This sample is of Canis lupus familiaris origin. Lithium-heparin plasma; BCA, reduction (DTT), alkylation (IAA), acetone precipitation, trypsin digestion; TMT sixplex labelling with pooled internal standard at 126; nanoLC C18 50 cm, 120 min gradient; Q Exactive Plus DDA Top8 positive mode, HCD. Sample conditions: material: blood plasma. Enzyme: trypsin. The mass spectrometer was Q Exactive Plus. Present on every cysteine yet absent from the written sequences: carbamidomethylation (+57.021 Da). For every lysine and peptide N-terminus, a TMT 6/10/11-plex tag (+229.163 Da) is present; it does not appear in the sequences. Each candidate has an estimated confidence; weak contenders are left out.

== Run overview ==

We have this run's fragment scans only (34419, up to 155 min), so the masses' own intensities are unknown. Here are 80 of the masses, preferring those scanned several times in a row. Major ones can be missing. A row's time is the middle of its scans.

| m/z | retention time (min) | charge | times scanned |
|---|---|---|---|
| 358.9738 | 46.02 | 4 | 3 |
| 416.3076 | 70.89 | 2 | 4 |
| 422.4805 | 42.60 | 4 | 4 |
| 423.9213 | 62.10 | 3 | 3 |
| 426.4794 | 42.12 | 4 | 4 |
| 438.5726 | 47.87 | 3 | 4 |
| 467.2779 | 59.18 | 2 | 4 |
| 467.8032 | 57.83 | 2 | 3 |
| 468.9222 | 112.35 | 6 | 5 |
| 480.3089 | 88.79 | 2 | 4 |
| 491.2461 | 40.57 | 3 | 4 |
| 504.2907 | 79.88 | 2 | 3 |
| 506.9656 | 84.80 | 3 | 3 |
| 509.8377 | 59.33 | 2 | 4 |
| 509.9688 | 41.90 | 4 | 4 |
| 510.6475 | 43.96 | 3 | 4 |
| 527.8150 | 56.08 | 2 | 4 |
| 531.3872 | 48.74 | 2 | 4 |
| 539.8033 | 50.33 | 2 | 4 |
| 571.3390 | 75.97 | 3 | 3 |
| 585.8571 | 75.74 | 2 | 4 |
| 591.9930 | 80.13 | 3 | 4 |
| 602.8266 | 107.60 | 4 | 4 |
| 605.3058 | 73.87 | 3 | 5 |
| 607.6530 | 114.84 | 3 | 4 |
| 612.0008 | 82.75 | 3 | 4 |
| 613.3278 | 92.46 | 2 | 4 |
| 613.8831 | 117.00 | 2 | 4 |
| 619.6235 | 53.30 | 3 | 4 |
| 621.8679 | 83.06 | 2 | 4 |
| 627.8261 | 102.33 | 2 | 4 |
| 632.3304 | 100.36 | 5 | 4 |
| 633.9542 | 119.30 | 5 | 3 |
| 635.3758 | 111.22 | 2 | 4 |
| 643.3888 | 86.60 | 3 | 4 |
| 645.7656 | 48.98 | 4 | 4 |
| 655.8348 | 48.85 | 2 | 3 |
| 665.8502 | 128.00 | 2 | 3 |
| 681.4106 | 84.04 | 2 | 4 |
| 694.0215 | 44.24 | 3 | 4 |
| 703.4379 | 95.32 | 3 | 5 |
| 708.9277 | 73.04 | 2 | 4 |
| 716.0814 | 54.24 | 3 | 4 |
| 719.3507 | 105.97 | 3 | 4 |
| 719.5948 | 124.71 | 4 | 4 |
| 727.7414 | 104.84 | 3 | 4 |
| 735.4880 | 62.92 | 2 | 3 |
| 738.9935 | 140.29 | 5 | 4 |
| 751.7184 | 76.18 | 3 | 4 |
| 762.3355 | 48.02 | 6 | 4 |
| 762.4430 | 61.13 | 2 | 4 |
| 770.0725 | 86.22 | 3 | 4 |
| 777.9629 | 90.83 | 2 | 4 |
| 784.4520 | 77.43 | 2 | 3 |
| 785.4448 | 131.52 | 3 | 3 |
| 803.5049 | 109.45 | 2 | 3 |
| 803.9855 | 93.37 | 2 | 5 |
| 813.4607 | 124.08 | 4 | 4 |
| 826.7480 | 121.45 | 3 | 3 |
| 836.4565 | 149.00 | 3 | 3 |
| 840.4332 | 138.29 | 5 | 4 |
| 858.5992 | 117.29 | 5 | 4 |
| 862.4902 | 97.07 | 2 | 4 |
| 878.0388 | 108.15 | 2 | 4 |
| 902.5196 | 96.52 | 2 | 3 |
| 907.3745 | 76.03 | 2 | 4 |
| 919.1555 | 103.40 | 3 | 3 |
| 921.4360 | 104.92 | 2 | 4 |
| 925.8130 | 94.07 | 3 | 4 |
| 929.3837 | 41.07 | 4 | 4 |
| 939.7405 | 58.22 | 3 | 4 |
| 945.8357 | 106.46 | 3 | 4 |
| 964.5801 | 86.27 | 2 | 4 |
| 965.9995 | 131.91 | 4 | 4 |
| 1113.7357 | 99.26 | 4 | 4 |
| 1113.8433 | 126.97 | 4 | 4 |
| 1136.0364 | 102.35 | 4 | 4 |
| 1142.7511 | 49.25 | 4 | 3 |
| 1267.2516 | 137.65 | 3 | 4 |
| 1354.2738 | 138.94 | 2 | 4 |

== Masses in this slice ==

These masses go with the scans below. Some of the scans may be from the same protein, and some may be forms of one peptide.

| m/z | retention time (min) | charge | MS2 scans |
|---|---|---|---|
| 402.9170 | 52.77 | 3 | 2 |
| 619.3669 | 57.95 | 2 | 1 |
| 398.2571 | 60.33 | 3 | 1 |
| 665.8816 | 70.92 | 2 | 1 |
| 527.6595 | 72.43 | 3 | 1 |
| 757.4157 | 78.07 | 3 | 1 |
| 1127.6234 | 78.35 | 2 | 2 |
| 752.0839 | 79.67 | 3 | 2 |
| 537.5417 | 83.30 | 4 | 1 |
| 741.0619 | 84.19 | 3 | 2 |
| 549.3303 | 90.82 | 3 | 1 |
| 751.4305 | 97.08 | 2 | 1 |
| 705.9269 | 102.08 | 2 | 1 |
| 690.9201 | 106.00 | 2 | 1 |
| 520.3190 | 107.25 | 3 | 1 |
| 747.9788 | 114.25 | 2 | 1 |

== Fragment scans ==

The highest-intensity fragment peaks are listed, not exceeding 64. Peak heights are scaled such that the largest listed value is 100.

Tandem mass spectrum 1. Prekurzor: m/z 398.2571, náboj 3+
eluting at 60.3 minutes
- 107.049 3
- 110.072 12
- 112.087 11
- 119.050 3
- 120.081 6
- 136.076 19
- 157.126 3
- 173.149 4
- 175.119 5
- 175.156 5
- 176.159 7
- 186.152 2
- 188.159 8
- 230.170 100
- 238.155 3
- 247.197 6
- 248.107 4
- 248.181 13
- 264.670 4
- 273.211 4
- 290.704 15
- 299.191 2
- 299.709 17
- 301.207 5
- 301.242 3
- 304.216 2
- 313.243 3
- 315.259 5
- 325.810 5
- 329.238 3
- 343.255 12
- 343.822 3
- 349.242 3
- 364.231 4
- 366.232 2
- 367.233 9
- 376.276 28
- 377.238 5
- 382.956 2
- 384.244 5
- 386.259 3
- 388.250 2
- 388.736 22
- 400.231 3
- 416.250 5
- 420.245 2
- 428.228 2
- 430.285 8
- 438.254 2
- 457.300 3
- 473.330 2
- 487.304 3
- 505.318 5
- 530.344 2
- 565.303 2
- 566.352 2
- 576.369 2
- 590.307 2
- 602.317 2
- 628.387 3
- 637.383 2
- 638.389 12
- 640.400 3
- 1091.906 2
Peak annotations: none made
Sequence: unidentified

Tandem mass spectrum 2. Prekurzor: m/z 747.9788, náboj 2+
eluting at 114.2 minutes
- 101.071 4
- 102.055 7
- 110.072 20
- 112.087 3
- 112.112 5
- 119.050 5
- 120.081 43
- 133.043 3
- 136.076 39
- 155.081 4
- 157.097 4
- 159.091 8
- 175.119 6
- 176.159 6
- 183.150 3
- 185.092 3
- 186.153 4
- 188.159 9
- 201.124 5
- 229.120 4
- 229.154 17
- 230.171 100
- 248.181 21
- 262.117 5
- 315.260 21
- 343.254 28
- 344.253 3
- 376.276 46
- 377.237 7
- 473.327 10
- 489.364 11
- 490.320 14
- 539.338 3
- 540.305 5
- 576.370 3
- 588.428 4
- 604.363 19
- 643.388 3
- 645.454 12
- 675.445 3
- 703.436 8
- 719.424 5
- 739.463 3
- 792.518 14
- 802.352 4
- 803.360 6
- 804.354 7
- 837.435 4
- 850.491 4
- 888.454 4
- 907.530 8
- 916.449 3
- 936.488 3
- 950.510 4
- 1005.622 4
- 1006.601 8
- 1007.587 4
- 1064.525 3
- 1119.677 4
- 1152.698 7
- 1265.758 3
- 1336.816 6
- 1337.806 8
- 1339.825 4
Peak annotations: {"120.081": "Imm-F", "157.097": "internal GV", "230.171": "tag ion", "262.117": "internal FN", "315.260": "a1", "343.254": "b1", "376.276": "y1", "489.364": "y2", "490.320": "b2", "576.370": "a3", "588.428": "y3", "604.363": "b3", "645.454": "y4", "703.436": "b4", "739.463": "parent-NH3(2+)", "792.518": "y5", "850.491": "b5", "907.530": "b6", "1005.622": "y7", "1006.601": "b7", "1119.677": "b8", "1152.698": "y8"}
Sequence: IFNVFGVIK - almost certain, 99%
From: Transferrin receptor protein 1 (TFRC, Q9GLD3)

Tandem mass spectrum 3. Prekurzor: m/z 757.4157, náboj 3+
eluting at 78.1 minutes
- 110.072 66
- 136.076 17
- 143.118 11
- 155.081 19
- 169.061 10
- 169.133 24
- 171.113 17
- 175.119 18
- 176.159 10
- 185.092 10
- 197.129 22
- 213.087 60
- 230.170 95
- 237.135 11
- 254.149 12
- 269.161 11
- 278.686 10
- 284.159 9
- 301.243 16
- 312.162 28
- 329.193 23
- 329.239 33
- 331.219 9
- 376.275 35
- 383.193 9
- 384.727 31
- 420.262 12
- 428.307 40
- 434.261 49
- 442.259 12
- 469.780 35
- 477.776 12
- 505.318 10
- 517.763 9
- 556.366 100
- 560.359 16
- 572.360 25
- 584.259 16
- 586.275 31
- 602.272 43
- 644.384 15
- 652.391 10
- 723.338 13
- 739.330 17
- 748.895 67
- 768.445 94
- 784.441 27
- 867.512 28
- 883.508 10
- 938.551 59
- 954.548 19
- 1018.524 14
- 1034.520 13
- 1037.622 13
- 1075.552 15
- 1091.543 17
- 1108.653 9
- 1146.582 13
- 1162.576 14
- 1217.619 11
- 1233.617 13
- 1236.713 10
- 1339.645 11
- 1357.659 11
Peak annotations: {"110.072": "Imm-H", "143.118": "internal VA-CO", "155.081": "internal GP", "169.133": "internal PV-CO", "171.113": "internal VA", "175.119": "y1", "185.092": "internal PD-CO", "197.129": "internal PV", "213.087": "internal PD", "230.170": "tag ion", "237.135": "internal VH", "254.149": "internal GPV", "301.243": "a1", "329.193": "y3", "329.239": "b1", "383.193": "internal PDVA", "428.307": "b2", "517.763": "y9(2+)", "556.366": "b3", "602.272": "y5", "739.330": "y6", "768.445": "b5", "867.512": "b6", "938.551": "b7", "1034.520": "y9", "1037.622": "b8", "1091.543": "y10", "1108.653": "b9", "1162.576": "y11", "1233.617": "y12", "1236.713": "b11"}
Sequence: VVQPDVAVAAGPVVHP[Oxidation]CPGR - about even, 45% / VVQPDVAVAAGPVVHPCP[Oxidation]GR - less likely, 10% / VVQPDVAVAAGPVVH[Oxidation]PCPGR - less likely, 10% / anything else - less likely, 35%
From: Alpha-2-HS-glycoprotein (AHSG, A0A8C0P2U0), if the peptide is right

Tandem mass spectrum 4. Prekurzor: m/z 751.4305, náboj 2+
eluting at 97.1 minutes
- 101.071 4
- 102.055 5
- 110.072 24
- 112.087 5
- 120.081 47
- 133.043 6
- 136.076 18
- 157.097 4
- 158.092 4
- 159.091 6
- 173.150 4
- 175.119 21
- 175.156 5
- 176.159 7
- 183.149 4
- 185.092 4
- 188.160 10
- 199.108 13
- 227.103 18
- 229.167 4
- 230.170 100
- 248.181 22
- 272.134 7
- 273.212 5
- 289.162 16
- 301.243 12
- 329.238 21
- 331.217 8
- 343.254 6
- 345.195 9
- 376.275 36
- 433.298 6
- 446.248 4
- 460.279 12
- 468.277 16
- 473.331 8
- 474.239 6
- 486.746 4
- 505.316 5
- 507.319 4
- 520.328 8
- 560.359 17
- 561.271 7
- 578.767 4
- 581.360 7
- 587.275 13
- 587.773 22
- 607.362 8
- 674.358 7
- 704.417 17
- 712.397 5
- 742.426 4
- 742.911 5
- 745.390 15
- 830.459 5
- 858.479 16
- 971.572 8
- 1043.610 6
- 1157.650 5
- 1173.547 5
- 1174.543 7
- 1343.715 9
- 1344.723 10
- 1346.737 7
Peak annotations: {"102.055": "Imm-E", "112.087": "Imm-R-NH3", "158.092": "y1-NH3", "175.119": "y1", "230.170": "tag ion", "272.134": "y2-NH3", "289.162": "y2", "345.195": "b1", "446.248": "a2", "474.239": "b2", "561.271": "b3", "674.358": "b4", "742.426": "parent-H2O(2+)", "742.911": "parent-NH3(2+)", "745.390": "b5", "858.479": "b6", "971.572": "b7", "1157.650": "y10"}
Sequence: DESLALLIENR - highly likely, 90%
From: Transferrin receptor protein 1 (TFRC, Q9GLD3)
Another precursor seems to contribute: THIMGSDSDIFTNIGTPEFPSSGK [z=4] - y1 376.275, y2 433.298, b2 468.277, y3 520.328, b3 581.360, y4 607.362, y5 704.417, b4 712.397, b9 1173.547

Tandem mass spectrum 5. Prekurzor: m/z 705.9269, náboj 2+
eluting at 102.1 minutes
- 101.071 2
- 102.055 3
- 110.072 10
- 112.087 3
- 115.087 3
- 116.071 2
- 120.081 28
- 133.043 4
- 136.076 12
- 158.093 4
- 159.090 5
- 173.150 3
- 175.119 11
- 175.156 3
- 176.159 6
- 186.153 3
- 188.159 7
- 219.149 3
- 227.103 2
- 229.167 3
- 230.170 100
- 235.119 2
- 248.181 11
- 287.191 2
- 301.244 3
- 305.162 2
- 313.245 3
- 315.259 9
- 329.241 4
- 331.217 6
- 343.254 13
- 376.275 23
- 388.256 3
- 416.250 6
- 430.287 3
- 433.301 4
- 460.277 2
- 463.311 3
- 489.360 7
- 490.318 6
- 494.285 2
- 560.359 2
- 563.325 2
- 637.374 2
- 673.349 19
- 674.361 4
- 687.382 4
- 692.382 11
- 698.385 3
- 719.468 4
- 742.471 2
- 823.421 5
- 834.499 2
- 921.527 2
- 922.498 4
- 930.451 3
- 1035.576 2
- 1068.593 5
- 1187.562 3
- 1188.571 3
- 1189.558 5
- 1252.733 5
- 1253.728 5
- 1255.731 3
Peak annotations: {"120.081": "Imm-F", "230.170": "tag ion", "315.259": "a1", "343.254": "b1", "376.275": "y1", "489.360": "y2", "490.318": "b2", "692.382": "b4", "719.468": "y4", "823.421": "b5", "834.499": "y5", "921.527": "y6", "922.498": "b6", "1035.576": "b7", "1068.593": "y7"}
Sequence: IFSDMVLK - almost certain, 99%
From: Transferrin receptor protein 1 (TFRC, Q9GLD3)

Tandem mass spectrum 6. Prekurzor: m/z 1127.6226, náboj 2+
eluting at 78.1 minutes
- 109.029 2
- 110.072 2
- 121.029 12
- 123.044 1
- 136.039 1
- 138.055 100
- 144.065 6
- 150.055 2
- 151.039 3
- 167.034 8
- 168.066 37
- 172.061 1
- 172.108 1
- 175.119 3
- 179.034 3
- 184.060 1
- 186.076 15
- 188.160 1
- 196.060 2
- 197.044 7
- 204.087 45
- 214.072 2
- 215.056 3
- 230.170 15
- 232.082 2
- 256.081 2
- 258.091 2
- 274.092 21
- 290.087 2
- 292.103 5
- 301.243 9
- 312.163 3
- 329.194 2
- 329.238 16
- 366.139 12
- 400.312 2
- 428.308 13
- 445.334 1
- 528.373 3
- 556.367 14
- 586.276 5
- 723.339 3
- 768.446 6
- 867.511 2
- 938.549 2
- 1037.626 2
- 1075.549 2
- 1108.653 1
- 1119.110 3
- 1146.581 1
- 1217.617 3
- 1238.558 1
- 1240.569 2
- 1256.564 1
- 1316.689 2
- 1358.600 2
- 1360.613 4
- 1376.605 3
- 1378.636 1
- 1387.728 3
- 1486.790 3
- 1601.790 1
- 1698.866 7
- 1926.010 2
Peak annotations: {"110.072": "Imm-H", "175.119": "y1", "230.170": "tag ion", "301.243": "a1", "312.163": "y3-NH3", "329.194": "y3", "329.238": "b1", "400.312": "a2", "428.308": "b2", "528.373": "a3", "556.367": "b3", "586.276": "y5", "723.339": "y6", "768.446": "b5", "867.511": "b6", "938.549": "b7", "1037.626": "b8", "1075.549": "y10", "1108.653": "b9", "1119.110": "parent-NH3(2+)", "1146.581": "y11", "1217.617": "y12", "1316.689": "y13", "1387.728": "y14", "1486.790": "y15", "1698.866": "y17"}
Sequence: VVQPDVAVAAGPVVHPCPGR - almost certain, 99%
From: Alpha-2-HS-glycoprotein (AHSG, A0A8C0P2U0)

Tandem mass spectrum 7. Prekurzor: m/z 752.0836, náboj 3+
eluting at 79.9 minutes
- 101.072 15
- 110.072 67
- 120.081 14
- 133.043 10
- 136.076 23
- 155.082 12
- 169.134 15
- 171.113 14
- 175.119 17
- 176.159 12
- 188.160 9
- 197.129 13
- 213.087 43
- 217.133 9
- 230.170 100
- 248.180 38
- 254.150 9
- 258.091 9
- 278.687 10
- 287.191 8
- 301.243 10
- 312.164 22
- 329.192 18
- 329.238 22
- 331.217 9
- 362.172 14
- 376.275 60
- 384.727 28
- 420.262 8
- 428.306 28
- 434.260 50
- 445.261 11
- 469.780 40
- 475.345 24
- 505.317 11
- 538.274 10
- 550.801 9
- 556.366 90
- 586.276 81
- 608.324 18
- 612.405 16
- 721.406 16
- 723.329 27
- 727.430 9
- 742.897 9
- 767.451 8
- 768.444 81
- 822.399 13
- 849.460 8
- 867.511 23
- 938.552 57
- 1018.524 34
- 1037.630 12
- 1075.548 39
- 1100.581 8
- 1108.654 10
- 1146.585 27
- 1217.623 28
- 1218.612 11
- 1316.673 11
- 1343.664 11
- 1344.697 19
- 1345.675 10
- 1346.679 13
The same neutral mass as scan 6, at another charge, but 2 min later. The peaks in common include scan 6's y1, y3, y5, y6, y10, y11, y12 and y13.
Peak annotations: {"101.072": "Imm-Q", "110.072": "Imm-H", "133.043": "Imm-C(cam)", "155.082": "internal GP", "169.134": "internal PV-CO", "171.113": "internal VA", "175.119": "y1", "197.129": "internal PV", "213.087": "internal PD", "230.170": "tag ion", "254.150": "internal GPV", "258.091": "internal PC", "301.243": "a1", "312.164": "y3-NH3", "329.192": "y3", "329.238": "b1", "362.172": "y6(2+)", "428.306": "b2", "538.274": "y10(2+)", "556.366": "b3", "586.276": "y5", "723.329": "y6", "768.444": "b5", "822.399": "y7", "867.511": "b6", "938.552": "b7", "1018.524": "y9", "1037.630": "b8", "1075.548": "y10", "1108.654": "b9", "1146.585": "y11", "1217.623": "y12", "1316.673": "y13"}
Sequence: VVQPDVAVAAGPVVHPCPGR - almost certain, 99%
From: Alpha-2-HS-glycoprotein (AHSG, A0A8C0P2U0)

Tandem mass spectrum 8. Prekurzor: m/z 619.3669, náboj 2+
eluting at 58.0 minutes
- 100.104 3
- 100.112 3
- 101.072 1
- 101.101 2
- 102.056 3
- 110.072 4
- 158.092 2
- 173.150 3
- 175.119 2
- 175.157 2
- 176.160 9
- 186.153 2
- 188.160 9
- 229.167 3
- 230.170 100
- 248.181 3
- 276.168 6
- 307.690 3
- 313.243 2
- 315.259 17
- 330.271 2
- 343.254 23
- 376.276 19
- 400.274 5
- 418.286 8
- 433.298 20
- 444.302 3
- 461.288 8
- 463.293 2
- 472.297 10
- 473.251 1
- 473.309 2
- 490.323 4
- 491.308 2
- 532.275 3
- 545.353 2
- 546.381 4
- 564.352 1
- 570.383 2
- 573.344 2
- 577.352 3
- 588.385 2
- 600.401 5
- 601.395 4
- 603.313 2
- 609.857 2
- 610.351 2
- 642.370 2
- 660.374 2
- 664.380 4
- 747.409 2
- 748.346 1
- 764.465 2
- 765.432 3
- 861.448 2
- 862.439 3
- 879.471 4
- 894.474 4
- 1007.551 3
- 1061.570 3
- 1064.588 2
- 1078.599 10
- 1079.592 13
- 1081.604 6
Peak annotations: {"102.056": "Imm-E", "230.170": "tag ion", "315.259": "a1", "343.254": "b1", "376.276": "y1", "444.302": "a2", "472.297": "b2", "490.323": "y2", "545.353": "a3", "573.344": "b3", "577.352": "y3", "609.857": "parent-H2O(2+)", "610.351": "parent-NH3(2+)", "642.370": "b4-H2O", "660.374": "b4", "664.380": "y4", "747.409": "b5", "765.432": "y5", "861.448": "b6", "894.474": "y6"}
Sequence: LETSSNK at M+1 - almost certain, 99%
From: Transferrin receptor protein 1 (TFRC, Q9GLD3)

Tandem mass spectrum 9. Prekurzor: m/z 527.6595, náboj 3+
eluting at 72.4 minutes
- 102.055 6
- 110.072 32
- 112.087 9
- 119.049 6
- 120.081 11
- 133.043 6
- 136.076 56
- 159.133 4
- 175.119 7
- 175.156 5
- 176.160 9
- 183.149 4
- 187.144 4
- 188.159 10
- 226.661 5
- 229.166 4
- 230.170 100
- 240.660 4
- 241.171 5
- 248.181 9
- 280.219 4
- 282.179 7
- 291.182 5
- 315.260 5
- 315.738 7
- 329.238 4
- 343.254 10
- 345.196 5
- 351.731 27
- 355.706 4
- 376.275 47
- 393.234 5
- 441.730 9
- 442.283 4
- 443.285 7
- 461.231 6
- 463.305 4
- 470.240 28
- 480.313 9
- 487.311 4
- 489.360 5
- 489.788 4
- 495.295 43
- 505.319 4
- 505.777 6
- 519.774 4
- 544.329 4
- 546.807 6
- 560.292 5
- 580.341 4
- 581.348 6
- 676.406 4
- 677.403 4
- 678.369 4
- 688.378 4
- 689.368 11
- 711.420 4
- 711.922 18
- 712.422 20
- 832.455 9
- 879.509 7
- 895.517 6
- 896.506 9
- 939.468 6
Peak annotations: {"102.055": "Imm-E", "120.081": "Imm-F", "230.170": "tag ion", "351.731": "b2(2+)", "376.275": "y1", "489.360": "y2", "489.788": "b4(2+)", "546.807": "b5(2+)", "879.509": "y5"}
Sequence: KDFENLK - highly likely, 90%
From: Transferrin receptor protein 1 (TFRC, Q9GLD3)

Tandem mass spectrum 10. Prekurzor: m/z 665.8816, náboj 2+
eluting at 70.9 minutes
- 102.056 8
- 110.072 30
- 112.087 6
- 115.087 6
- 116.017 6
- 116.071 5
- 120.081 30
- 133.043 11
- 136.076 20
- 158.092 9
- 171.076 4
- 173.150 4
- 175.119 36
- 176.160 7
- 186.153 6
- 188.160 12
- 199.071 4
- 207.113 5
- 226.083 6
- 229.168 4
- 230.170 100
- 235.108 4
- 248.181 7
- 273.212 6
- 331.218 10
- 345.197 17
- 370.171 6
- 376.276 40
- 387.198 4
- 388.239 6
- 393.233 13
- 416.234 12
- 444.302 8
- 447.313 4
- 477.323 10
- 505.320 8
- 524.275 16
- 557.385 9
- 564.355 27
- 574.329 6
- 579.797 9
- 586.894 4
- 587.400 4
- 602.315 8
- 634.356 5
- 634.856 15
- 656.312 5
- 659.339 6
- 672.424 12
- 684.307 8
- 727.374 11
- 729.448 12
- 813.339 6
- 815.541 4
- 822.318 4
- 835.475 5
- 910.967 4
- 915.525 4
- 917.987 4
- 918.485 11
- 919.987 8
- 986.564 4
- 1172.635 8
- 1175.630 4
Peak annotations: {"230.170": "tag ion", "345.197": "b1", "376.276": "y1", "388.239": "a2", "416.234": "b2", "447.313": "y2", "602.315": "b3", "659.339": "b4", "672.424": "y5", "729.448": "y6", "915.525": "y7", "986.564": "y8"}
Sequence: DAWGPGAAK - almost certain, 99%
From: Transferrin receptor protein 1 (TFRC, Q9GLD3)

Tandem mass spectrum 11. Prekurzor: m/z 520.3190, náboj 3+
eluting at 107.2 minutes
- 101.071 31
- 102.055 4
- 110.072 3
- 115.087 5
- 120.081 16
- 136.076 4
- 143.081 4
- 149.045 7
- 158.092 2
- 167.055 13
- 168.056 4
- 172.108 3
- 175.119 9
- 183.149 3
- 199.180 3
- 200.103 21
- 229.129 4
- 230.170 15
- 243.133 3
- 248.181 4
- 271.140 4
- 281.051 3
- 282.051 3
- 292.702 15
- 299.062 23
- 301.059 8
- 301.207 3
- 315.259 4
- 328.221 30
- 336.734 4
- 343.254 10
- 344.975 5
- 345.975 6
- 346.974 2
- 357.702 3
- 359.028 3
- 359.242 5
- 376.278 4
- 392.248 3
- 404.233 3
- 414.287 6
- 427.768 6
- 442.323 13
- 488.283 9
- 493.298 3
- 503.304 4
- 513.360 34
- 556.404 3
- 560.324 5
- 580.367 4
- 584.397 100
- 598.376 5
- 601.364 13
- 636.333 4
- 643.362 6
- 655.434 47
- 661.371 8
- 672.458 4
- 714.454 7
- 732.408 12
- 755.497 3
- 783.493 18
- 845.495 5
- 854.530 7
Peak annotations: {"102.055": "Imm-E", "158.092": "y1-NH3", "175.119": "y1", "229.129": "y2-NH3", "230.170": "tag ion", "359.242": "y3", "404.233": "b2", "488.283": "y4", "503.304": "b3", "560.324": "b4", "601.364": "y5", "643.362": "b5-H2O", "661.371": "b5", "714.454": "y6", "732.408": "b6", "845.495": "b7"}
Sequence: SSVGTALLLELAR - highly likely, 90%
From: Transferrin receptor protein 1 (TFRC, Q9GLD3)

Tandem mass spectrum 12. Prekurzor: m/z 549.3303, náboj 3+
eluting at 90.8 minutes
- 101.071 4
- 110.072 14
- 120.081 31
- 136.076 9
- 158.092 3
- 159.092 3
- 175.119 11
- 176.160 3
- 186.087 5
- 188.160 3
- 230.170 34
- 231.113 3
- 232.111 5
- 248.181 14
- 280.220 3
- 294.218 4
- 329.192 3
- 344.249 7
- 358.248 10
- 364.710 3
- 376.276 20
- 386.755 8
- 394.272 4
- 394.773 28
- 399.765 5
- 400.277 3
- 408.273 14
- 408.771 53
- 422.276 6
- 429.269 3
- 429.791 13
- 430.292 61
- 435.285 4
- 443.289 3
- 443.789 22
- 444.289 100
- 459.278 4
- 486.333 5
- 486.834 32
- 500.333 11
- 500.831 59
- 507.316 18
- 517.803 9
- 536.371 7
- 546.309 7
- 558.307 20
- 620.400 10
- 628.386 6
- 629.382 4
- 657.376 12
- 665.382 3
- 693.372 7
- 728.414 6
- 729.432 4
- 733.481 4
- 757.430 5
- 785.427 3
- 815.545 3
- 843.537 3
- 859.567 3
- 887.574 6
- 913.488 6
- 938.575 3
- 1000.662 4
Peak annotations: {"101.071": "Imm-Q", "230.170": "tag ion", "376.276": "y1", "429.269": "b3", "507.316": "y2", "558.307": "b4", "620.400": "y3", "629.382": "a5", "657.376": "b5", "728.414": "b6", "733.481": "y4", "785.427": "b7", "913.488": "b8"}
Sequence: GAAEVAGQLIMK - highly likely, 90%
From: Transferrin receptor protein 1 (TFRC, Q9GLD3)

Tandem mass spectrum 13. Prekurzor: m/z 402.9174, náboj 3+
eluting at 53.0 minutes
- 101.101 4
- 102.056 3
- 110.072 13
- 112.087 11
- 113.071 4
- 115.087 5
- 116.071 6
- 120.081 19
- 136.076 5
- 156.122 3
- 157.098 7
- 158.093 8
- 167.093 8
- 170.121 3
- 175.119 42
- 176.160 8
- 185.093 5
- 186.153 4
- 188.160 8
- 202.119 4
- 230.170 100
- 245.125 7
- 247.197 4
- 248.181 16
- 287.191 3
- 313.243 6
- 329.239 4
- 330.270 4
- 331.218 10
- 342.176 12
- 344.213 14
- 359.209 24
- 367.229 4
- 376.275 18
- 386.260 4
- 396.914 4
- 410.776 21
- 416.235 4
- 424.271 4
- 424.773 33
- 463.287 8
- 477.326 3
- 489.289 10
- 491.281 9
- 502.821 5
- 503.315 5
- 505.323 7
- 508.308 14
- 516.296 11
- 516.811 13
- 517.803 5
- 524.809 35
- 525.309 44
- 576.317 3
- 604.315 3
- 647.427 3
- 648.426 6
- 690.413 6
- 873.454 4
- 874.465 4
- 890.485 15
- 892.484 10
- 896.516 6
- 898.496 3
Peak annotations: {"112.087": "Imm-R-NH3", "120.081": "Imm-F", "158.093": "y1-NH3", "175.119": "y1", "230.170": "tag ion", "245.125": "y2-NH3", "287.191": "b1", "342.176": "y3-NH3", "344.213": "b2", "396.914": "parent-H2O(3+)", "424.773": "b4(2+)", "463.287": "a3", "491.281": "b3", "508.308": "b6-NH3(2+)", "516.811": "b6(2+)"}
Sequence: GGFKPSR - more likely than not, 75% / anything else - less likely, 25%
From: Transferrin receptor protein 1 (TFRC, Q9GLD3), if the peptide is right

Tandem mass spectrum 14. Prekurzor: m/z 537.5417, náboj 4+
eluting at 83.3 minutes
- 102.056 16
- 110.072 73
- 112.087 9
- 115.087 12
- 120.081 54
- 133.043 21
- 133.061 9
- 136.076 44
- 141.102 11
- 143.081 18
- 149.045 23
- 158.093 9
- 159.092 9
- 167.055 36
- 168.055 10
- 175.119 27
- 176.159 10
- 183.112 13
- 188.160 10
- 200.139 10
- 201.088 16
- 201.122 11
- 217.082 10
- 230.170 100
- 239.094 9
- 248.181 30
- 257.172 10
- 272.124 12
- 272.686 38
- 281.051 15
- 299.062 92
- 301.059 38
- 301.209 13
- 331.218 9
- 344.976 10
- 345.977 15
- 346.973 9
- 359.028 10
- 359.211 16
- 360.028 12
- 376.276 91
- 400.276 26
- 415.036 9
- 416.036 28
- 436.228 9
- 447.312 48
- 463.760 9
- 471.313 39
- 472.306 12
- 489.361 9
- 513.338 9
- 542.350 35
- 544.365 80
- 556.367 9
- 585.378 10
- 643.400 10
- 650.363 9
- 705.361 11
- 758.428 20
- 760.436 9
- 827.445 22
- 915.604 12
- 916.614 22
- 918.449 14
Peak annotations: {"102.056": "Imm-E", "133.043": "Imm-C(cam)", "230.170": "tag ion", "272.124": "internal AAE", "272.686": "y3(2+)", "301.209": "b1", "376.276": "y1", "400.276": "b2", "447.312": "y2", "471.313": "b3", "542.350": "b4", "544.365": "y3", "643.400": "b5", "758.428": "b6", "760.436": "y5", "918.449": "b7"}
Sequence: AVAATDCVAAEVTDPAK - almost certain, 99%
From: Alpha-2-HS-glycoprotein (AHSG, A0A8C0P2U0)

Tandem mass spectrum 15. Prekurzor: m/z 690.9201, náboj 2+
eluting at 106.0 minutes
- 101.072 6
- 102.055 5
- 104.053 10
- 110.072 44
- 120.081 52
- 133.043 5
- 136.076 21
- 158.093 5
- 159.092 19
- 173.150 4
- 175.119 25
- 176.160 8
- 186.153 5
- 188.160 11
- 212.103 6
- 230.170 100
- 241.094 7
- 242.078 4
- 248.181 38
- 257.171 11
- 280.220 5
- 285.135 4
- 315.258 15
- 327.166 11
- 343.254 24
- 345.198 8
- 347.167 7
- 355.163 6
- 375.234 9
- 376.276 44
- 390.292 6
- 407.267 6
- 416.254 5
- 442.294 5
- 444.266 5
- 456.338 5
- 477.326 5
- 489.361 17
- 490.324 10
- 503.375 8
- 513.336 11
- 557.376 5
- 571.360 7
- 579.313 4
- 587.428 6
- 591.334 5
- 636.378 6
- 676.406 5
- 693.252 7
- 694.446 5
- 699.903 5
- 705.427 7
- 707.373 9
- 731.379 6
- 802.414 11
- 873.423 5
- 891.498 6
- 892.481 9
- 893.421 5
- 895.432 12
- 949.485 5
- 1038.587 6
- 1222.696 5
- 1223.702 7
Peak annotations: {"120.081": "Imm-F", "159.092": "Imm-W", "230.170": "tag ion", "315.258": "a1", "343.254": "b1", "376.276": "y1", "489.361": "y2", "490.324": "b2", "676.406": "b3", "705.427": "y4", "892.481": "b5", "1038.587": "y6"}
Sequence: LFWTDLK - highly likely, 90%
From: Transferrin receptor protein 1 (TFRC, Q9GLD3)

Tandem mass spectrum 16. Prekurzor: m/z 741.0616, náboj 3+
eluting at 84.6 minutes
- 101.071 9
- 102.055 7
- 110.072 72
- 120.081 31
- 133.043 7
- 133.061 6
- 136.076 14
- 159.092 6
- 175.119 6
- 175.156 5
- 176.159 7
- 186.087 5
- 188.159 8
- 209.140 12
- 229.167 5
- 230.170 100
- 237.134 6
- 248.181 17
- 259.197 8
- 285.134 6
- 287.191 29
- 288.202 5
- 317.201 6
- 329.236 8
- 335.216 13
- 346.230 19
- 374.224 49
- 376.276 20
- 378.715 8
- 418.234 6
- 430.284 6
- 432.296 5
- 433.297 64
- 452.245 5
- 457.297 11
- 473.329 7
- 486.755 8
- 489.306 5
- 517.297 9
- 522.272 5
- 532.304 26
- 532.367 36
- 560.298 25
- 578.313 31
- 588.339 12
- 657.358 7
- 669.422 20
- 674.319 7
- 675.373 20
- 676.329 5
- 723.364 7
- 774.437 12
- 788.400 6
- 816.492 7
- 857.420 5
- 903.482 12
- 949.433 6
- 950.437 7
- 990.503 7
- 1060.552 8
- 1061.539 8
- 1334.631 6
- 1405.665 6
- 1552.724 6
Peak annotations: {"102.055": "Imm-E", "110.072": "Imm-H", "120.081": "Imm-F", "209.140": "internal HV-CO", "230.170": "tag ion", "237.134": "internal HV", "285.134": "internal FH", "335.216": "y4(2+)", "376.276": "y1", "418.234": "b2", "433.297": "y2", "489.306": "a3", "517.297": "b3", "532.367": "y3", "588.339": "b4", "657.358": "b5-H2O", "669.422": "y4", "675.373": "b5", "774.437": "b6", "816.492": "y5", "903.482": "b7", "990.503": "b8", "1061.539": "b9", "1334.631": "b12", "1405.665": "b13"}
Sequence: MGVASVESASGEAFHVGK - almost certain, 98%
From: Alpha-2-HS-glycoprotein (AHSG, A0A8C0P2U0)

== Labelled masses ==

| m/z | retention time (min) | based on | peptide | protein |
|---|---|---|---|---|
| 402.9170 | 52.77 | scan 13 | GGFKPSR (uncertain) | TFRC, if the peptide is right |
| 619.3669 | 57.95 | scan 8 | LETSSNK at M+1 | TFRC |
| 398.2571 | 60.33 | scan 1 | unlabelled | - |
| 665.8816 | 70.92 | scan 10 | DAWGPGAAK | TFRC |
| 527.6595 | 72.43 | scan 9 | KDFENLK | TFRC |
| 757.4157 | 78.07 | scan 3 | VVQPDVAVAAGPVVHP[Oxidation]CPGR (only a guess) | AHSG, if the peptide is right |
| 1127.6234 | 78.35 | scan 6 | VVQPDVAVAAGPVVHPCPGR | AHSG |
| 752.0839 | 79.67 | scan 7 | VVQPDVAVAAGPVVHPCPGR | AHSG |
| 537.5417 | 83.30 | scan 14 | AVAATDCVAAEVTDPAK | AHSG |
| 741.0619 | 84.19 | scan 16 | MGVASVESASGEAFHVGK | AHSG |
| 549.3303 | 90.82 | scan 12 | GAAEVAGQLIMK | TFRC |
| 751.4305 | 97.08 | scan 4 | DESLALLIENR | TFRC |
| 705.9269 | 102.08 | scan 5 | IFSDMVLK | TFRC |
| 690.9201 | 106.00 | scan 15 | LFWTDLK | TFRC |
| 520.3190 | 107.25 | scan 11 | SSVGTALLLELAR | TFRC |
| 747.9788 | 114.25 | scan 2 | IFNVFGVIK | TFRC |

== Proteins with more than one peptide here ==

- Scans 2, 4, 5, 8, 9, 10, 11, 12 and 15: 9 peptides of Transferrin receptor protein 1 (TFRC, Q9GLD3). These scans cover residues 131-137, 171-181, 251-257, 375-381, 396-404, 420-449 and 599-610 of its 770 residues. Scan 13 may belong here too.
- Scans 6, 7, 14 and 16: 3 peptides of Alpha-2-HS-glycoprotein (AHSG, A0A8C0P2U0). These scans cover residues 202-218, 319-336 and 340-359 of its 365 residues. Scan 3 may belong here too.